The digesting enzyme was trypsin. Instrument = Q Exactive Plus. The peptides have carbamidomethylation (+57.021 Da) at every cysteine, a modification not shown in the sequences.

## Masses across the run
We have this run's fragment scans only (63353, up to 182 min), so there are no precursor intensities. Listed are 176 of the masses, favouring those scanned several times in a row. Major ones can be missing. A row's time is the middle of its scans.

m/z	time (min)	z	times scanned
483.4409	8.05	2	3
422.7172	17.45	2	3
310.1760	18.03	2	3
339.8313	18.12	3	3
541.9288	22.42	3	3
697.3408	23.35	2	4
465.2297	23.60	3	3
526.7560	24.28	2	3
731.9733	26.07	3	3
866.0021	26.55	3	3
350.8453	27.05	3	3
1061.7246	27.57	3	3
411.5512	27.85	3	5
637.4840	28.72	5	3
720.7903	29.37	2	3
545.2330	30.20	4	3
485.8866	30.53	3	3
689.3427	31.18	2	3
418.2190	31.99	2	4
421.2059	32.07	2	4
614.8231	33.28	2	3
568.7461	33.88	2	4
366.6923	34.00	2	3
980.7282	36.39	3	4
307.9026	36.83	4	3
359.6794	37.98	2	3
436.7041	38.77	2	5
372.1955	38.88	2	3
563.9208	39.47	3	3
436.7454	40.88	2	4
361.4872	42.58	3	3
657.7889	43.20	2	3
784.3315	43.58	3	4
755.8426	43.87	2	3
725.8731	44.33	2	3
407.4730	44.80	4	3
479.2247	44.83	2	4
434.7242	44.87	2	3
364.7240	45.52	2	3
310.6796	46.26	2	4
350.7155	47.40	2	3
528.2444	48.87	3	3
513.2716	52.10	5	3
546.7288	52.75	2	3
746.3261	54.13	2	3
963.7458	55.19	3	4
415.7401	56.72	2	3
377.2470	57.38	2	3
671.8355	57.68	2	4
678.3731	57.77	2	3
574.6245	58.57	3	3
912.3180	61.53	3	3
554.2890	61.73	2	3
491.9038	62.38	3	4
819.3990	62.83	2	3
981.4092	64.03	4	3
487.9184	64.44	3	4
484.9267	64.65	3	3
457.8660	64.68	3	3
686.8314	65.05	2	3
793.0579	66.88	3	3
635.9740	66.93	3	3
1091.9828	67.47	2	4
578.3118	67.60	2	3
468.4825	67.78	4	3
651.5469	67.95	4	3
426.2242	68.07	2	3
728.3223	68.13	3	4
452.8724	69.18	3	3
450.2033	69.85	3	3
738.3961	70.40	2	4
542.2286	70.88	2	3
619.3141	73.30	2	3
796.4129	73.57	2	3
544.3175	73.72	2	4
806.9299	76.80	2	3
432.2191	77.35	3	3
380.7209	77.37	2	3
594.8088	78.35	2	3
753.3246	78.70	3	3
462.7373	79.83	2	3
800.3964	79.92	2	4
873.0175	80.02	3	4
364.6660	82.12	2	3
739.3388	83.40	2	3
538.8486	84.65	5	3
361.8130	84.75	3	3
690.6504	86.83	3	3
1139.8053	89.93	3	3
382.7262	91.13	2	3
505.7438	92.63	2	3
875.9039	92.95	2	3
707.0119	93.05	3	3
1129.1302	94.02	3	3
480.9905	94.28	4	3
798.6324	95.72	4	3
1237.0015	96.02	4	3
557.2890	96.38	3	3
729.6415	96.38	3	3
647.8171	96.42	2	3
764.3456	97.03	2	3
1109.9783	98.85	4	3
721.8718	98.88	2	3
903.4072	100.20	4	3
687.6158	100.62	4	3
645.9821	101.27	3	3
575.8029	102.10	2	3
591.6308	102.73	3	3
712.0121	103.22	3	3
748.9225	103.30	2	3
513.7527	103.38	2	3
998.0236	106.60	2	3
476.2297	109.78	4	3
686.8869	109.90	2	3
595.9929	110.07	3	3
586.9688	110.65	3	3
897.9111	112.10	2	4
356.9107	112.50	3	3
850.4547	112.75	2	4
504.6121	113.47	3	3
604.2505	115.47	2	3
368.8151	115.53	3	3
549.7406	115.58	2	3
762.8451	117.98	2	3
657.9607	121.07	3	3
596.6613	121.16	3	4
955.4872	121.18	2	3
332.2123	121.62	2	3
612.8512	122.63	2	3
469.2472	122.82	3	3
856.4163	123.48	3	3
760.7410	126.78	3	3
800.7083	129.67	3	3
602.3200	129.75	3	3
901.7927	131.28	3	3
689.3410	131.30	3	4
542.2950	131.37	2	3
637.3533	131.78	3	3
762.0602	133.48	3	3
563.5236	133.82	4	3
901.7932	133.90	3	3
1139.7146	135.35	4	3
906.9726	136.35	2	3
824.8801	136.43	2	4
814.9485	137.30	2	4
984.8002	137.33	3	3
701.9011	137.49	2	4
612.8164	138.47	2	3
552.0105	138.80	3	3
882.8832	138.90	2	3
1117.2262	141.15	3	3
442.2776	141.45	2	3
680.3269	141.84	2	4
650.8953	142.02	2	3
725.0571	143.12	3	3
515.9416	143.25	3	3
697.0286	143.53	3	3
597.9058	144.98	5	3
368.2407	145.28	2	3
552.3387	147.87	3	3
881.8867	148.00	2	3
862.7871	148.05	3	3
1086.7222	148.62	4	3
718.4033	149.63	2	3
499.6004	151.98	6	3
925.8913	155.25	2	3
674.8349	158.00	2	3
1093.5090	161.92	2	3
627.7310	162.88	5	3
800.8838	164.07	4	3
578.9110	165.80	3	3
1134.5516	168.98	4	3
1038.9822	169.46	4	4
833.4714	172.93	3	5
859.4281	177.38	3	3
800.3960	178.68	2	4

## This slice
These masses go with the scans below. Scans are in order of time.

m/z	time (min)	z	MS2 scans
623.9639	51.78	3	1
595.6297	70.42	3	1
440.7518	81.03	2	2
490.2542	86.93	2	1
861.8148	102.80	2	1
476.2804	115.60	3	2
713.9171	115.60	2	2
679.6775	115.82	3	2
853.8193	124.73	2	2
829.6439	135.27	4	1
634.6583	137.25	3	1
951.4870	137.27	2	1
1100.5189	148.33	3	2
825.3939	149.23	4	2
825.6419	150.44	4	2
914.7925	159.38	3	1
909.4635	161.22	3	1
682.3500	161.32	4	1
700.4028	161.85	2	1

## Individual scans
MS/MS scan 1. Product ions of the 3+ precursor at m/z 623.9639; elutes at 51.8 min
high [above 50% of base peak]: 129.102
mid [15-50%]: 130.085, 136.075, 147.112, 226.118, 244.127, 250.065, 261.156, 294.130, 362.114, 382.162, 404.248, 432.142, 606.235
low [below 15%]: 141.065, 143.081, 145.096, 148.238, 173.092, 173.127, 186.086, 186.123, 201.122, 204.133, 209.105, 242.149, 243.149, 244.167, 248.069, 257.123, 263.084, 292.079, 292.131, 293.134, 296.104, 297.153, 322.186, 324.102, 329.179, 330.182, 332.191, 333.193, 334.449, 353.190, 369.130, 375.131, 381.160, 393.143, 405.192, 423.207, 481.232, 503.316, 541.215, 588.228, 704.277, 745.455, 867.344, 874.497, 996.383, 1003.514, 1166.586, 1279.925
Match: TAAHCYYEENKVSLGK
How sure: near certain
Peak assignments: 129.102 is y1-H2O | 130.085 is y1-NH3 | 136.075 is imm. Y | 145.096 is a2 | 147.112 is y1 | 173.092 is b2 | 186.123 is y2-H2O | 204.133 is y2 | 226.118 is b3-H2O | 244.127 is b3 | 369.130 is int(AHC) | 404.248 is y4 | 503.316 is y5 | 541.215 is b5 | 704.277 is b6 | 745.455 is y7 | 867.344 is b7 | 874.497 is y8 | 996.383 is b8

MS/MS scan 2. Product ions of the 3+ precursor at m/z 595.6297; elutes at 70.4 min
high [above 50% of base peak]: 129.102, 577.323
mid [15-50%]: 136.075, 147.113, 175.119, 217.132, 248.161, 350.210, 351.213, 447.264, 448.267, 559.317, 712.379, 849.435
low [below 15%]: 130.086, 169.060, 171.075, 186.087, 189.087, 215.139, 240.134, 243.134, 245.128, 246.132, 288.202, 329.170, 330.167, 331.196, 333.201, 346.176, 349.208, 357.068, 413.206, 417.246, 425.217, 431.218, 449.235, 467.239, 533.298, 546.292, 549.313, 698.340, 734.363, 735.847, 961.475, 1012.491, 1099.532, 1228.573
Match: GQKLEESYHYQVFR via the M+1 peak
How sure: near certain
Peak assignments: 136.075 is imm. Y | 169.060 is b2-NH3 | 175.119 is y1 | 186.087 is b2 | 425.217 is y6²⁺ | 549.313 is y4 | 712.379 is y5 | 735.847 is y11²⁺ | 849.435 is y6 | 1012.491 is y7 | 1099.532 is y8 | 1228.573 is y9

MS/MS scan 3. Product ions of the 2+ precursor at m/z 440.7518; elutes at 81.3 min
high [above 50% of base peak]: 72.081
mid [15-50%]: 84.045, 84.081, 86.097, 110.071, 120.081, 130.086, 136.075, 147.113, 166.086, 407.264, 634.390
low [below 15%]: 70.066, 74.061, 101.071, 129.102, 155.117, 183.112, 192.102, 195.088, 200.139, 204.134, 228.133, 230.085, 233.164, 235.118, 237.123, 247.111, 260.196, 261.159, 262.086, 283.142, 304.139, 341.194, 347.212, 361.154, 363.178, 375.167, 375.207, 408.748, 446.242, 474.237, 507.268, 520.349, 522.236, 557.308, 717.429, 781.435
Match: VM(+15.99)NIFLK
How sure: near certain
Peak assignments: 72.081 is imm. V | 84.081 is imm. K-NH3 | 86.097 is imm. L/I | 120.081 is imm. F | 129.102 is y1-H2O | 130.086 is y1-NH3 | 147.113 is y1 | 183.112 is b2-CH4SO | 200.139 is int(NI-CO) | 228.133 is int(NI) | 233.164 is int(IF-CO) | 247.111 is b2 | 260.196 is y2 | 261.159 is int(IF) | 262.086 is int(M(+15.99)N) | 361.154 is b3 | 375.167 is int(M(+15.99)NI) | 407.264 is y3 | 446.242 is a4 | 474.237 is b4 | 520.349 is y4 | 522.236 is int(M(+15.99)NIF) | 557.308 is b5-CH4SO | 634.390 is y5 | 717.429 is y6-CH4SO

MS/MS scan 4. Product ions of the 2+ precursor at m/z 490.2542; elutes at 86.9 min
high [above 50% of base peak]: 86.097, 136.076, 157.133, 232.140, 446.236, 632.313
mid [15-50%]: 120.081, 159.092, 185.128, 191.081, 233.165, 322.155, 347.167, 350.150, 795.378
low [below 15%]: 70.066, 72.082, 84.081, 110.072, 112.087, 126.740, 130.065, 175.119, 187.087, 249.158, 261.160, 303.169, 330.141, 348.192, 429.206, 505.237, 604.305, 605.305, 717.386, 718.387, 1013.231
Match: ALYWVN(+0.98)GR
How sure: near certain
Peak assignments: 72.082 is imm. V | 86.097 is imm. L/I | 112.087 is imm. R-NH3 | 136.076 is imm. Y | 157.133 is a2 | 159.092 is imm. W | 175.119 is y1 | 185.128 is b2 | 232.140 is y2 | 322.155 is int(YW-CO) | 330.141 is y3-NH3 | 347.167 is y3 | 348.192 is b3 | 350.150 is int(YW) | 429.206 is y4-NH3 | 446.236 is y4 | 632.313 is y5 | 795.378 is y6

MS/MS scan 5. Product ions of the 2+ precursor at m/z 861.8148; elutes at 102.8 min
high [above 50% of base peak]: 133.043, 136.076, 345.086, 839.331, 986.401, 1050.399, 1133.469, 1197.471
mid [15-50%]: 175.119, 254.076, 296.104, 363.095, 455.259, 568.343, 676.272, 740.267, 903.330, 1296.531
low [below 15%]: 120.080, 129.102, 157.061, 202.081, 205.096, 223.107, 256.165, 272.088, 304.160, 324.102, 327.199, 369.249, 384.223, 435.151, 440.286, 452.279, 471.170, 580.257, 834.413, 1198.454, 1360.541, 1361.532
Match: DSCYFFYCM(+15.99)EER
How sure: near certain
Peak assignments: 120.080 is imm. F | 133.043 is imm. C(cam) | 136.076 is imm. Y | 175.119 is y1 | 304.160 is y2 | 345.086 is b3-H2O | 363.095 is b3 | 471.170 is int(CYF) | 676.272 is y5-CH4SO | 740.267 is y5 | 839.331 is y6-CH4SO | 903.330 is y6 | 986.401 is y7-CH4SO | 1050.399 is y7 | 1133.469 is y8-CH4SO | 1197.471 is y8 | 1296.531 is y9-CH4SO | 1360.541 is y9

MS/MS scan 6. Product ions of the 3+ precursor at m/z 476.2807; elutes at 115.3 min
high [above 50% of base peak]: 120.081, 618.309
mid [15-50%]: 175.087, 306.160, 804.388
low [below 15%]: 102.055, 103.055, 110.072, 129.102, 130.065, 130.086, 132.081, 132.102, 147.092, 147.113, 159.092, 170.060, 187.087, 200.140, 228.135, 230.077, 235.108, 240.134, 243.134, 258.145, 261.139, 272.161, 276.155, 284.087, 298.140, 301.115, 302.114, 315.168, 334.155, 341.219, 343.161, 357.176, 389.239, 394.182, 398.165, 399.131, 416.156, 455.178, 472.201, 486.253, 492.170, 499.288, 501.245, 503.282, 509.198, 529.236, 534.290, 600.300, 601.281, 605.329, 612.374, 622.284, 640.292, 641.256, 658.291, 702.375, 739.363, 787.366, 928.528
Match: SALLNIIPASTGAAK
How sure: very likely
Peak assignments: 129.102 is y1-H2O | 130.086 is y1-NH3 | 147.113 is y1 | 200.140 is y2-H2O | 272.161 is b3 | 499.288 is b5 | 534.290 is y6 | 605.329 is y7 | 612.374 is b6 | 702.375 is y8

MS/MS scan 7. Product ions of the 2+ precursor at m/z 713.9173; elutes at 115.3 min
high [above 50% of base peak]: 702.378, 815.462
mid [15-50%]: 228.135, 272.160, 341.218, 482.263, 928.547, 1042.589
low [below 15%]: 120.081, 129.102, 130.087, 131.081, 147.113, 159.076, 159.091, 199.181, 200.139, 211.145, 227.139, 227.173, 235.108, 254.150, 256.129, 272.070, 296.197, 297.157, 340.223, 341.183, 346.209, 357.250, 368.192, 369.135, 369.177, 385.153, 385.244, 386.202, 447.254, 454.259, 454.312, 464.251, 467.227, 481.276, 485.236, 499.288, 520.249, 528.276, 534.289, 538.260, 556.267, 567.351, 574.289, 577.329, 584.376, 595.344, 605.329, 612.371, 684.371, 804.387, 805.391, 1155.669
The same neutral mass as scan 6, at another charge and at about the same time. Recurring here: scan 6's b3, b5, b6, y1, y6, y7 and y8.
Match: SALLNIIPASTGAAK
How sure: near certain
Peak assignments: 129.102 is y1-H2O | 130.087 is y1-NH3 | 131.081 is a2 | 147.113 is y1 | 159.076 is b2 | 199.181 is int(LL-CO) | 200.139 is y2-H2O | 211.145 is int(IP) | 227.173 is int(LL) | 228.135 is int(LN) | 254.150 is b3-H2O | 256.129 is int(PAS) | 272.160 is b3 | 341.218 is int(LLN) | 346.209 is y4 | 357.250 is a4 | 385.244 is b4 | 447.254 is y5 | 481.276 is b5-H2O | 482.263 is b5-NH3 | 485.236 is int(PASTGA) | 499.288 is b5 | 534.289 is y6 | 584.376 is a6 | 595.344 is b6-NH3 | 605.329 is y7 | 612.371 is b6 | 684.371 is y8-H2O | 702.378 is y8 | 815.462 is y9 | 928.547 is y10 | 1042.589 is y11 | 1155.669 is y12

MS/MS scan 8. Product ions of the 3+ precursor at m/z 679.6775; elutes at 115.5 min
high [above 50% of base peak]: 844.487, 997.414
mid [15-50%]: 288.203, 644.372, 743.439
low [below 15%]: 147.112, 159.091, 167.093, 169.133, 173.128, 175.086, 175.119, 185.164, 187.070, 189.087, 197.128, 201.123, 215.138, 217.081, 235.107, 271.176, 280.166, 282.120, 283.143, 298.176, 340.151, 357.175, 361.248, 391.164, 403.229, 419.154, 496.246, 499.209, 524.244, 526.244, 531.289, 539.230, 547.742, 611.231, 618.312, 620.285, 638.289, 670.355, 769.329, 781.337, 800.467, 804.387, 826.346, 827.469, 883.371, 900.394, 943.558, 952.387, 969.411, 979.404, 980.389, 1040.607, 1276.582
Match: TDGLHNMGGNPVTVIQDIR
How sure: near certain
Peak assignments: 169.133 is int(PV-CO) | 173.128 is int(VT-CO) | 175.119 is y1 | 189.087 is a2 | 197.128 is int(PV) | 201.123 is int(VT) | 217.081 is b2 | 271.176 is y2-NH3 | 280.166 is int(PVT-H2O) | 288.203 is y2 | 298.176 is int(PVT) | 357.175 is int(IQD) | 403.229 is y3 | 499.209 is b10²⁺ | 524.244 is b5 | 531.289 is y4 | 547.742 is b11²⁺ | 638.289 is b6 | 644.372 is y5 | 743.439 is y6 | 769.329 is b7 | 826.346 is b8 | 844.487 is y7 | 883.371 is b9 | 943.558 is y8 | 979.404 is b10-H2O | 980.389 is b10-NH3 | 997.414 is b10 | 1040.607 is y9 | 1276.582 is b13-H2O

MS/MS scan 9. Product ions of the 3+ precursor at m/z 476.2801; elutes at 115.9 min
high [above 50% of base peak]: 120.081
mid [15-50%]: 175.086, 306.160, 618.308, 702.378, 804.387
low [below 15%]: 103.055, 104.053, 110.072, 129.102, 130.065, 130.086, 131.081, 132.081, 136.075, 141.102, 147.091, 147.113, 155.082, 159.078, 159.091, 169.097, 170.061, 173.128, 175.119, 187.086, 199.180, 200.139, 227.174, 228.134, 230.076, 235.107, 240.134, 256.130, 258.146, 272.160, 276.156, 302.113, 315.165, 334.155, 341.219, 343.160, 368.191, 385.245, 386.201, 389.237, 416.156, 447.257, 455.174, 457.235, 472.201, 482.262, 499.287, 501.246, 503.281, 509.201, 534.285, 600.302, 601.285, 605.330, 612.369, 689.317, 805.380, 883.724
The same neutral mass as scan 7, in a different charge state. Recurring here: that scan's b4, b5, b6, y1, y5, y6, y7 and y8.
Match: SALLNIIPASTGAAK
How sure: near certain
Peak assignments: 129.102 is y1-H2O | 130.086 is y1-NH3 | 131.081 is a2 | 147.113 is y1 | 159.078 is b2 | 200.139 is y2-H2O | 272.160 is b3 | 385.245 is b4 | 447.257 is y5 | 482.262 is b5-NH3 | 499.287 is b5 | 534.285 is y6 | 605.330 is y7 | 612.369 is b6 | 702.378 is y8

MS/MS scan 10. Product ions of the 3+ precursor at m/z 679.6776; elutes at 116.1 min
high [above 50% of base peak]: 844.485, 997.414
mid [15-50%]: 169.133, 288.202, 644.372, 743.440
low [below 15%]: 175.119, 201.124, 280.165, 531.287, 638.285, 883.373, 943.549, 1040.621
The same precursor as scan 8. Shared peaks include that scan's y1, y2, y4, y5, y6, y7, y8 and y9.
Match: TDGLHNMGGNPVTVIQDIR
How sure: near certain
Peak assignments: 175.119 is y1 | 201.124 is int(VT) | 288.202 is y2 | 531.287 is y4 | 638.285 is b6 | 644.372 is y5 | 743.440 is y6 | 844.485 is y7 | 883.373 is b9 | 943.549 is y8 | 997.414 is b10 | 1040.621 is y9

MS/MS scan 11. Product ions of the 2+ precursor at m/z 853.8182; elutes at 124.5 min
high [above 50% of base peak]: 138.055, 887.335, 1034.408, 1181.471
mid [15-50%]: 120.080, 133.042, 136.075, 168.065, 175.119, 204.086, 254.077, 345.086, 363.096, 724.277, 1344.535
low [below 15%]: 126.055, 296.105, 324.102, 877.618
Against scan 5, the neutral mass is about 15.99 Da lighter. Shared peaks include that scan's b3 and y1. Moved by the same mass: that scan's y5 to 724.277, y6 to 887.335, y7 to 1034.408, y8 to 1181.471, y9 to 1344.535.
Match: DSCYFFYCMEER
How sure: near certain
Peak assignments: 120.080 is imm. F | 133.042 is imm. C(cam) | 136.075 is imm. Y | 175.119 is y1 | 296.105 is int(CY-CO) | 324.102 is int(CY) | 345.086 is b3-H2O | 363.096 is b3 | 724.277 is y5 | 887.335 is y6 | 1034.408 is y7 | 1181.471 is y8 | 1344.535 is y9

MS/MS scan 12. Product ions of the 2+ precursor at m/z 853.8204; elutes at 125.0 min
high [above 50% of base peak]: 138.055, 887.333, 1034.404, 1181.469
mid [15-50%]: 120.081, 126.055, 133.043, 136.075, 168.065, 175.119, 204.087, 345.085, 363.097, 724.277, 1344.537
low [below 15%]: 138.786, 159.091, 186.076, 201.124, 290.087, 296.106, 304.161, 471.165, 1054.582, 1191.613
Same precursor as scan 11. The peaks in common include scan 11's b3, y1, y5, y6, y7, y8 and y9.
Match: DSCYFFYCMEER
How sure: near certain
Peak assignments: 120.081 is imm. F | 133.043 is imm. C(cam) | 136.075 is imm. Y | 175.119 is y1 | 304.161 is y2 | 345.085 is b3-H2O | 363.097 is b3 | 724.277 is y5 | 887.333 is y6 | 1034.404 is y7 | 1181.469 is y8 | 1344.537 is y9

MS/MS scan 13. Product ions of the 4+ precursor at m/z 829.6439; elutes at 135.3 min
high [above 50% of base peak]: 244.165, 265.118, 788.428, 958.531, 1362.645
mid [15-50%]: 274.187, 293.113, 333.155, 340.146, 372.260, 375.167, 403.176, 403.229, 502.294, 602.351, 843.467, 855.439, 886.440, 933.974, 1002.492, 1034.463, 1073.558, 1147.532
Match: YECNKPLELFGQVEVM(+15.99)CEN(+0.98)GIWTEKPK
How sure: likely
Lower-ranked matches: YECNKPLELFGQVEVM(+15.99)CENGIWTEKPK via the M+1 peak, long shot
Deamidation and a 13C precursor both add about 1 Da.
Peak assignments (first sequence): 244.165 is y2 | 265.118 is a2 | 293.113 is b2 | 333.155 is int(FGQ) | 372.260 is y3 | 403.176 is int(CNK) | 602.351 is y5 | 788.428 is y6 | 958.531 is y8 | 1034.463 is b8 | 1073.558 is y9 | 1147.532 is b9 | 1362.645 is y11

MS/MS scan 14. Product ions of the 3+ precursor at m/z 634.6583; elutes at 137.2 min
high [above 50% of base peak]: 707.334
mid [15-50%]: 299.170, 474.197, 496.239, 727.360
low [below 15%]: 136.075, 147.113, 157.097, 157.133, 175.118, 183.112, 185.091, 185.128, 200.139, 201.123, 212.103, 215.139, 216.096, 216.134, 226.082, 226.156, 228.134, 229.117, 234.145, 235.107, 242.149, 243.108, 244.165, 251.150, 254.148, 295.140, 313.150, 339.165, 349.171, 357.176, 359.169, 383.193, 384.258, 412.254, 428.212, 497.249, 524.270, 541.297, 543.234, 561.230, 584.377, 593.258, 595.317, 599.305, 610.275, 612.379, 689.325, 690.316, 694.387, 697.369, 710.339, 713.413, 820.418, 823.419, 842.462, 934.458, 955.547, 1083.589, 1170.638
Match: LANLEADLQNIPNFDSK
How sure: near certain
Peak assignments: 147.113 is y1 | 157.133 is a2 | 185.128 is b2 | 200.139 is int(NL-CO) | 201.123 is int(DL-CO) | 212.103 is int(PN) | 216.134 is y2-H2O | 228.134 is int(NL) | 229.117 is int(DL) | 234.145 is y2 | 242.149 is int(LQ) | 243.108 is int(QN) | 299.170 is b3 | 339.165 is int(NLE-H2O) | 349.171 is y3 | 357.176 is int(NLE) | 359.169 is int(PNF) | 384.258 is a4 | 412.254 is b4 | 428.212 is int(ANLE) | 474.197 is int(PNFD) | 496.239 is y4 | 524.270 is b5-NH3 | 541.297 is b5 | 561.230 is int(PNFDS) | 593.258 is y5-NH3 | 610.275 is y5 | 689.325 is y6-H2O | 707.334 is y6 | 710.339 is b7-NH3 | 727.360 is b7 | 820.418 is y7 | 823.419 is b8-NH3 | 934.458 is y8

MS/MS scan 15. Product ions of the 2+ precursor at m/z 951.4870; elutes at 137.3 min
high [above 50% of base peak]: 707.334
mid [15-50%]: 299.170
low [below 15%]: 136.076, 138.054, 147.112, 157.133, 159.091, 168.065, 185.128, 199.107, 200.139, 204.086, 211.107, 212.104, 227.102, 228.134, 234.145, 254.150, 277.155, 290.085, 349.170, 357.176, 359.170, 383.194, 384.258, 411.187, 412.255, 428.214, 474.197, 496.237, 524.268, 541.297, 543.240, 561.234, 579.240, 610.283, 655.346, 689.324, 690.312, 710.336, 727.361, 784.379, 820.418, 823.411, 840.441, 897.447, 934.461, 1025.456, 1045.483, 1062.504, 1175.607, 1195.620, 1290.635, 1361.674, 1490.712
The same neutral mass as scan 14, in a different charge state and at about the same time. The peaks in common include scan 14's y1, y2, y3, y4, y5, y6, y7 and y8.
Match: LANLEADLQNIPNFDSK
How sure: near certain
Peak assignments: 147.112 is y1 | 157.133 is a2 | 185.128 is b2 | 200.139 is int(NL-CO) | 212.104 is int(PN) | 228.134 is int(NL) | 234.145 is y2 | 299.170 is b3 | 349.170 is y3 | 357.176 is int(NLE) | 359.170 is int(PNF) | 384.258 is a4 | 412.255 is b4 | 428.214 is int(ANLE) | 474.197 is int(PNFD) | 496.237 is y4 | 524.268 is b5-NH3 | 541.297 is b5 | 610.283 is y5 | 689.324 is y6-H2O | 690.312 is y6-NH3 | 707.334 is y6 | 710.336 is b7-NH3 | 727.361 is b7 | 820.418 is y7 | 823.411 is b8-NH3 | 840.441 is b8 | 934.461 is y8 | 1045.483 is y9-NH3 | 1175.607 is y10 | 1195.620 is b11 | 1290.635 is y11 | 1361.674 is y12 | 1490.712 is y13

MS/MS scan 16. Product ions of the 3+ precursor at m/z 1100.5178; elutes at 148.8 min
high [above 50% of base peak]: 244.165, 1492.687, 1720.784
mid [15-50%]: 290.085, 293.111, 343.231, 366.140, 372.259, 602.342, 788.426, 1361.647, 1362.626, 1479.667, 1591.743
Match: YECN(+0.98)KPLELFGQVEVMCENGIWTEKPK
How sure: likely
Lower-ranked matches: YECNKPLELFGQ(+0.98)VEVMCENGIWTEKPK, long shot; YECNKPLELFGQVEVMCENGIWTEKPK via the M+1 peak, long shot
Deamidation and a 13C precursor both add about 1 Da.
Peak assignments (first sequence): 244.165 is y2 | 293.111 is b2 | 372.259 is y3 | 602.342 is y5 | 788.426 is y6 | 1361.647 is y11 | 1492.687 is y12 | 1591.743 is y13 | 1720.784 is y14

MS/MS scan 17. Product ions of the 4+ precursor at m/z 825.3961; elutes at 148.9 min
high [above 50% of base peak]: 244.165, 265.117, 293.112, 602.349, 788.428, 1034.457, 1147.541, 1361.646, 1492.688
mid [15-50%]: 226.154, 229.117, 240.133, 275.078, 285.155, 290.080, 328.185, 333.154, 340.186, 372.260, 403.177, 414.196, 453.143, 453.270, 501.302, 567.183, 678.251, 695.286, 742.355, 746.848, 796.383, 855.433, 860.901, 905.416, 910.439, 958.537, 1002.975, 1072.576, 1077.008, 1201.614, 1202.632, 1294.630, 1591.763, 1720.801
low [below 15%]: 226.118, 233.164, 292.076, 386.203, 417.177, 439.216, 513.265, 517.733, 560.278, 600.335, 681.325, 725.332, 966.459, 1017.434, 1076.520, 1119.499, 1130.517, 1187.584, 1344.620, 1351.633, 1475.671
Match: YECNKPLELFGQVEVMCENGIWTEKPK
How sure: near certain
Peak assignments: 226.154 is y2-H2O | 229.117 is int(VE) | 244.165 is y2 | 265.117 is a2 | 275.078 is int(CN) | 285.155 is int(GQV) | 290.080 is int(EC) | 292.076 is int(MC) | 293.112 is b2 | 328.185 is int(VEV) | 333.154 is int(FGQ) | 340.186 is int(PLE) | 372.260 is y3 | 386.203 is y6-NH3²⁺ | 403.177 is int(CNK) | 414.196 is int(GQVE) | 417.177 is int(WTE) | 453.143 is b3 | 453.270 is int(PLEL) | 501.302 is y4 | 517.733 is b8²⁺ | 567.183 is b4 | 600.335 is int(PLELF) | 602.349 is y5 | 678.251 is b5-NH3 | 681.325 is y11²⁺ | 695.286 is b5 | 746.848 is y12²⁺ | 788.428 is y6 | 796.383 is y13²⁺ | 860.901 is y14²⁺ | 905.416 is b7 | 910.439 is y15²⁺ | 958.537 is y8 | 1002.975 is y17²⁺ | 1017.434 is b8-NH3 | 1034.457 is b8 | 1072.576 is y9 | 1076.520 is y18²⁺ | 1130.517 is b9-NH3 | 1147.541 is b9 | 1201.614 is y10 | 1344.620 is y11-NH3 | 1351.633 is b11 | 1361.646 is y11 | 1475.671 is y12-NH3 | 1492.688 is y12 | 1591.763 is y13 | 1720.801 is y14

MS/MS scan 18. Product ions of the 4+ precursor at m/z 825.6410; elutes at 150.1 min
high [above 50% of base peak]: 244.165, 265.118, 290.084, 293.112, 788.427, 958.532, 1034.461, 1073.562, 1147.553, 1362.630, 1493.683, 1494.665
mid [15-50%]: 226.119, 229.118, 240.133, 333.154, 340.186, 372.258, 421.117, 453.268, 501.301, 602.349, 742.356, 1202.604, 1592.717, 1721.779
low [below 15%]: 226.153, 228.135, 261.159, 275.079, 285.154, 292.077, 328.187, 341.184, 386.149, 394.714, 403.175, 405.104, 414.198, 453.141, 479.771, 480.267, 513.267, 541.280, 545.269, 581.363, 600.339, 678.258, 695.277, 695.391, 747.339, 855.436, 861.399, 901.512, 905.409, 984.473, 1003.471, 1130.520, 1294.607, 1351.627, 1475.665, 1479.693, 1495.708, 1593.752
Relative to scan 17, the neutral mass is about 0.98 Da heavier. Shared peaks include scan 17's b9, b11, y2, y3, y4, y5, y6 and y8. Moved by the same mass, divided by the ion's charge: that scan's y9 to 1073.562, y10 to 1202.604, y11 to 1362.630, y12 to 1493.683, y12²⁺ to 747.339.
Match: YECNKPLELFGQVEVMCEN(+0.98)GIWTEKPK
How sure: near certain
Peak assignments: 226.153 is y2-H2O | 228.135 is int(QV) | 229.118 is int(VE) | 244.165 is y2 | 261.159 is int(LF) | 265.118 is a2 | 275.079 is int(CN) | 285.154 is int(GQV) | 292.077 is int(MC) | 293.112 is b2 | 328.187 is int(VEV) | 333.154 is int(FGQ) | 340.186 is int(PLE) | 372.258 is y3 | 394.714 is y6²⁺ | 403.175 is int(CNK) | 405.104 is int(CEN(+0.98)) | 414.198 is int(GQVE) | 421.117 is int(MCE) | 453.141 is b3 | 453.268 is int(PLEL) | 479.771 is y8²⁺ | 501.301 is y4 | 545.269 is int(WTEK) | 600.339 is int(PLELF) | 602.349 is y5 | 678.258 is b5-NH3 | 695.277 is b5 | 747.339 is y12²⁺ | 788.427 is y6 | 861.399 is y14²⁺ | 901.512 is y7 | 905.409 is b7 | 958.532 is y8 | 1003.471 is y17²⁺ | 1034.461 is b8 | 1073.562 is y9 | 1130.520 is b9-NH3 | 1147.553 is b9 | 1202.604 is y10 | 1294.607 is b10 | 1351.627 is b11 | 1362.630 is y11 | 1475.665 is y12-H2O | 1479.693 is b12 | 1493.683 is y12 | 1495.708 is y25-NH3²⁺ | 1592.717 is y13 | 1721.779 is y14

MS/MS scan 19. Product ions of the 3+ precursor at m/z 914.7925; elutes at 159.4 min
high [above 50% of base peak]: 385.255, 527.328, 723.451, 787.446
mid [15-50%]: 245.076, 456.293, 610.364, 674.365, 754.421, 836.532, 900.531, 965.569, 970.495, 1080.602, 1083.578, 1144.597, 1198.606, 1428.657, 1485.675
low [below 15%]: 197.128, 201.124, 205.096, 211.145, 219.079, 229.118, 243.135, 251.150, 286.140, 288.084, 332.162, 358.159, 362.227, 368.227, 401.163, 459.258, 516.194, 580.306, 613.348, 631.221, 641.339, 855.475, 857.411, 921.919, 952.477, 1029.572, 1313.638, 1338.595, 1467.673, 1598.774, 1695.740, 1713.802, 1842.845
Match: FGSVLHLTDLDDDGLDEIIM(+15.99)AAPLR
How sure: near certain
Peak assignments: 201.124 is int(DL-CO) | 205.096 is b2 | 211.145 is int(PL) | 219.079 is int(M(+15.99)A) | 229.118 is int(DL) | 243.135 is int(EI) | 245.076 is int(DE) | 251.150 is int(LH) | 286.140 is int(DGL) | 288.084 is int(DDG) | 332.162 is int(IM(+15.99)A) | 358.159 is int(LDE) | 368.227 is y3-NH3 | 385.255 is y3 | 401.163 is int(DDGL) | 456.293 is y4 | 527.328 is y5 | 610.364 is y6-CH4SO | 613.348 is a6 | 641.339 is b6 | 674.365 is y6 | 723.451 is y7-CH4SO | 754.421 is b7 | 787.446 is y7 | 836.532 is y8-CH4SO | 855.475 is b8 | 900.531 is y8 | 921.919 is b17²⁺ | 952.477 is b9-H2O | 965.569 is y9-CH4SO | 970.495 is b9 | 1029.572 is y9 | 1080.602 is y10-CH4SO | 1083.578 is b10 | 1144.597 is y10 | 1198.606 is b11 | 1313.638 is b12 | 1428.657 is b13 | 1467.673 is b14-H2O | 1485.675 is b14 | 1598.774 is b15 | 1713.802 is b16 | 1842.845 is b17

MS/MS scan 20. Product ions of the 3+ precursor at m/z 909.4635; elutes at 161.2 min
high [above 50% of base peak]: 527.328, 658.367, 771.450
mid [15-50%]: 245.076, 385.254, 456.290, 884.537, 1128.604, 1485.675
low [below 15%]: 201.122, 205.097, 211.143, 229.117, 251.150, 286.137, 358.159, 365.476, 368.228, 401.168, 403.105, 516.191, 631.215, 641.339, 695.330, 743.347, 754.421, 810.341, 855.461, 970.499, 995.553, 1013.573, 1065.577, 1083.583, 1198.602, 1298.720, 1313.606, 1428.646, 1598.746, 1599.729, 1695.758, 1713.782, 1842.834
Against scan 19, this peptide measures about 15.99 Da lighter. Recurring here: scan 19's b13, b14, b15, b16, b17, y3, y4 and y5. Shifted by that mass: that scan's y6 to 658.367, y7 to 771.450, y8 to 884.537, y9 to 1013.573, y10 to 1128.604.
Match: FGSVLHLTDLDDDGLDEIIMAAPLR
How sure: near certain
Peak assignments: 201.122 is int(DL-CO) | 205.097 is b2 | 211.143 is int(PL) | 229.117 is int(DL) | 245.076 is int(DE) | 251.150 is int(LH) | 286.137 is int(DGL) | 358.159 is int(LDE) | 368.228 is y3-NH3 | 385.254 is y3 | 401.168 is int(DDGL) | 403.105 is int(DDDG) | 456.290 is y4 | 527.328 is y5 | 641.339 is b6 | 658.367 is y6 | 743.347 is b14²⁺ | 754.421 is b7 | 771.450 is y7 | 855.461 is b8 | 884.537 is y8 | 970.499 is b9 | 995.553 is y9-H2O | 1013.573 is y9 | 1065.577 is b10-H2O | 1083.583 is b10 | 1128.604 is y10 | 1198.602 is b11 | 1298.720 is y12 | 1428.646 is b13 | 1485.675 is b14 | 1598.746 is b15 | 1695.758 is b16-H2O | 1713.782 is b16 | 1842.834 is b17

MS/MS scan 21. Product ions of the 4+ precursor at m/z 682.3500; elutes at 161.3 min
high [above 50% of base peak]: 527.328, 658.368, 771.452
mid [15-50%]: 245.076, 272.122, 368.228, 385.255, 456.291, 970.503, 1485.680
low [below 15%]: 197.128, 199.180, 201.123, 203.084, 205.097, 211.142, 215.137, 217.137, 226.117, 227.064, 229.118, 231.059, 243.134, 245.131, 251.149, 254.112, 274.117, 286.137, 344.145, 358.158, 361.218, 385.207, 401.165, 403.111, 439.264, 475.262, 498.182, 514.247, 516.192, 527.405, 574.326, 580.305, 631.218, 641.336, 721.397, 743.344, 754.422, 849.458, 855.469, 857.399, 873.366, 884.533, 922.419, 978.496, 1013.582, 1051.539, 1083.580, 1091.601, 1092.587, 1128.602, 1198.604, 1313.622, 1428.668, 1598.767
Same neutral mass as scan 20, at another charge and at about the same time. The peaks in common include scan 20's y3, y4, y5, y6, y7, y8, y9 and y10.
Match: FGSVLHLTDLDDDGLDEIIMAAPLR
How sure: near certain
Peak assignments: 197.128 is int(LT-H2O) | 201.123 is int(DL-CO) | 203.084 is int(MA) | 205.097 is b2 | 211.142 is int(PL) | 215.137 is int(LT) | 217.137 is int(IM-CO) | 227.064 is int(DE-H2O) | 229.118 is int(DL) | 231.059 is int(DD) | 243.134 is int(EI) | 245.076 is int(DE) | 245.131 is int(IM) | 251.149 is int(LH) | 274.117 is b3-H2O | 286.137 is int(DGL) | 344.145 is int(DLD) | 358.158 is int(LDE) | 368.228 is y3-NH3 | 385.255 is y3 | 401.165 is int(DDGL) | 403.111 is int(DDDG) | 439.264 is y4-NH3 | 456.291 is y4 | 527.328 is y5 | 641.336 is b6 | 658.368 is y6 | 743.344 is b14²⁺ | 754.422 is b7 | 771.452 is y7 | 855.469 is b8 | 857.399 is b16²⁺ | 884.533 is y8 | 970.503 is b9 | 1013.582 is y9 | 1083.580 is b10 | 1128.602 is y10 | 1198.604 is b11 | 1313.622 is b12 | 1428.668 is b13 | 1485.680 is b14 | 1598.767 is b15

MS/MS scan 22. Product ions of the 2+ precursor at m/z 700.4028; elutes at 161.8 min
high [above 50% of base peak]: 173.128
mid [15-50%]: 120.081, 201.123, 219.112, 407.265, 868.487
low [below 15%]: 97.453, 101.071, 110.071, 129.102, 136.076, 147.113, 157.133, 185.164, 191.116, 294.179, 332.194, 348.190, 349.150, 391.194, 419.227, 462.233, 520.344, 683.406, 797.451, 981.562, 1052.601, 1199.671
Match: TVFALANYILFK
How sure: near certain
Peak assignments: 120.081 is imm. F | 129.102 is y1-H2O | 136.076 is imm. Y | 147.113 is y1 | 173.128 is a2 | 191.116 is int(FA-CO) | 201.123 is b2 | 219.112 is int(FA) | 294.179 is y2 | 332.194 is int(FAL) | 348.190 is b3 | 349.150 is int(ANY) | 391.194 is int(NYI) | 407.265 is y3 | 419.227 is b4 | 462.233 is int(LANY) | 520.344 is y4 | 683.406 is y5 | 797.451 is y6 | 868.487 is y7 | 981.562 is y8 | 1052.601 is y9 | 1199.671 is y10

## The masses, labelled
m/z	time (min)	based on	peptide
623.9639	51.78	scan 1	TAAHCYYEENKVSLGK
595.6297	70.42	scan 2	GQKLEESYHYQVFR via the M+1 peak
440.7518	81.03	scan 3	VM(+15.99)NIFLK
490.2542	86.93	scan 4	ALYWVN(+0.98)GR
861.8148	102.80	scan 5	DSCYFFYCM(+15.99)EER
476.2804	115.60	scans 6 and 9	SALLNIIPASTGAAK
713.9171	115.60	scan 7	SALLNIIPASTGAAK
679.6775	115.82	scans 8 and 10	TDGLHNMGGNPVTVIQDIR
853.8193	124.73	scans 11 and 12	DSCYFFYCMEER
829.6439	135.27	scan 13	YECNKPLELFGQVEVM(+15.99)CEN(+0.98)GIWTEKPK (uncertain)
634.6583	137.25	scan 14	LANLEADLQNIPNFDSK
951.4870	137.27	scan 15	LANLEADLQNIPNFDSK
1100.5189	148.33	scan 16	YECN(+0.98)KPLELFGQVEVMCENGIWTEKPK (uncertain)
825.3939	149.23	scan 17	YECNKPLELFGQVEVMCENGIWTEKPK
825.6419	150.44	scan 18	YECNKPLELFGQVEVMCEN(+0.98)GIWTEKPK
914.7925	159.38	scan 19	FGSVLHLTDLDDDGLDEIIM(+15.99)AAPLR
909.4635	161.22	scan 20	FGSVLHLTDLDDDGLDEIIMAAPLR
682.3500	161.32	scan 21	FGSVLHLTDLDDDGLDEIIMAAPLR
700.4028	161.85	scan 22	TVFALANYILFK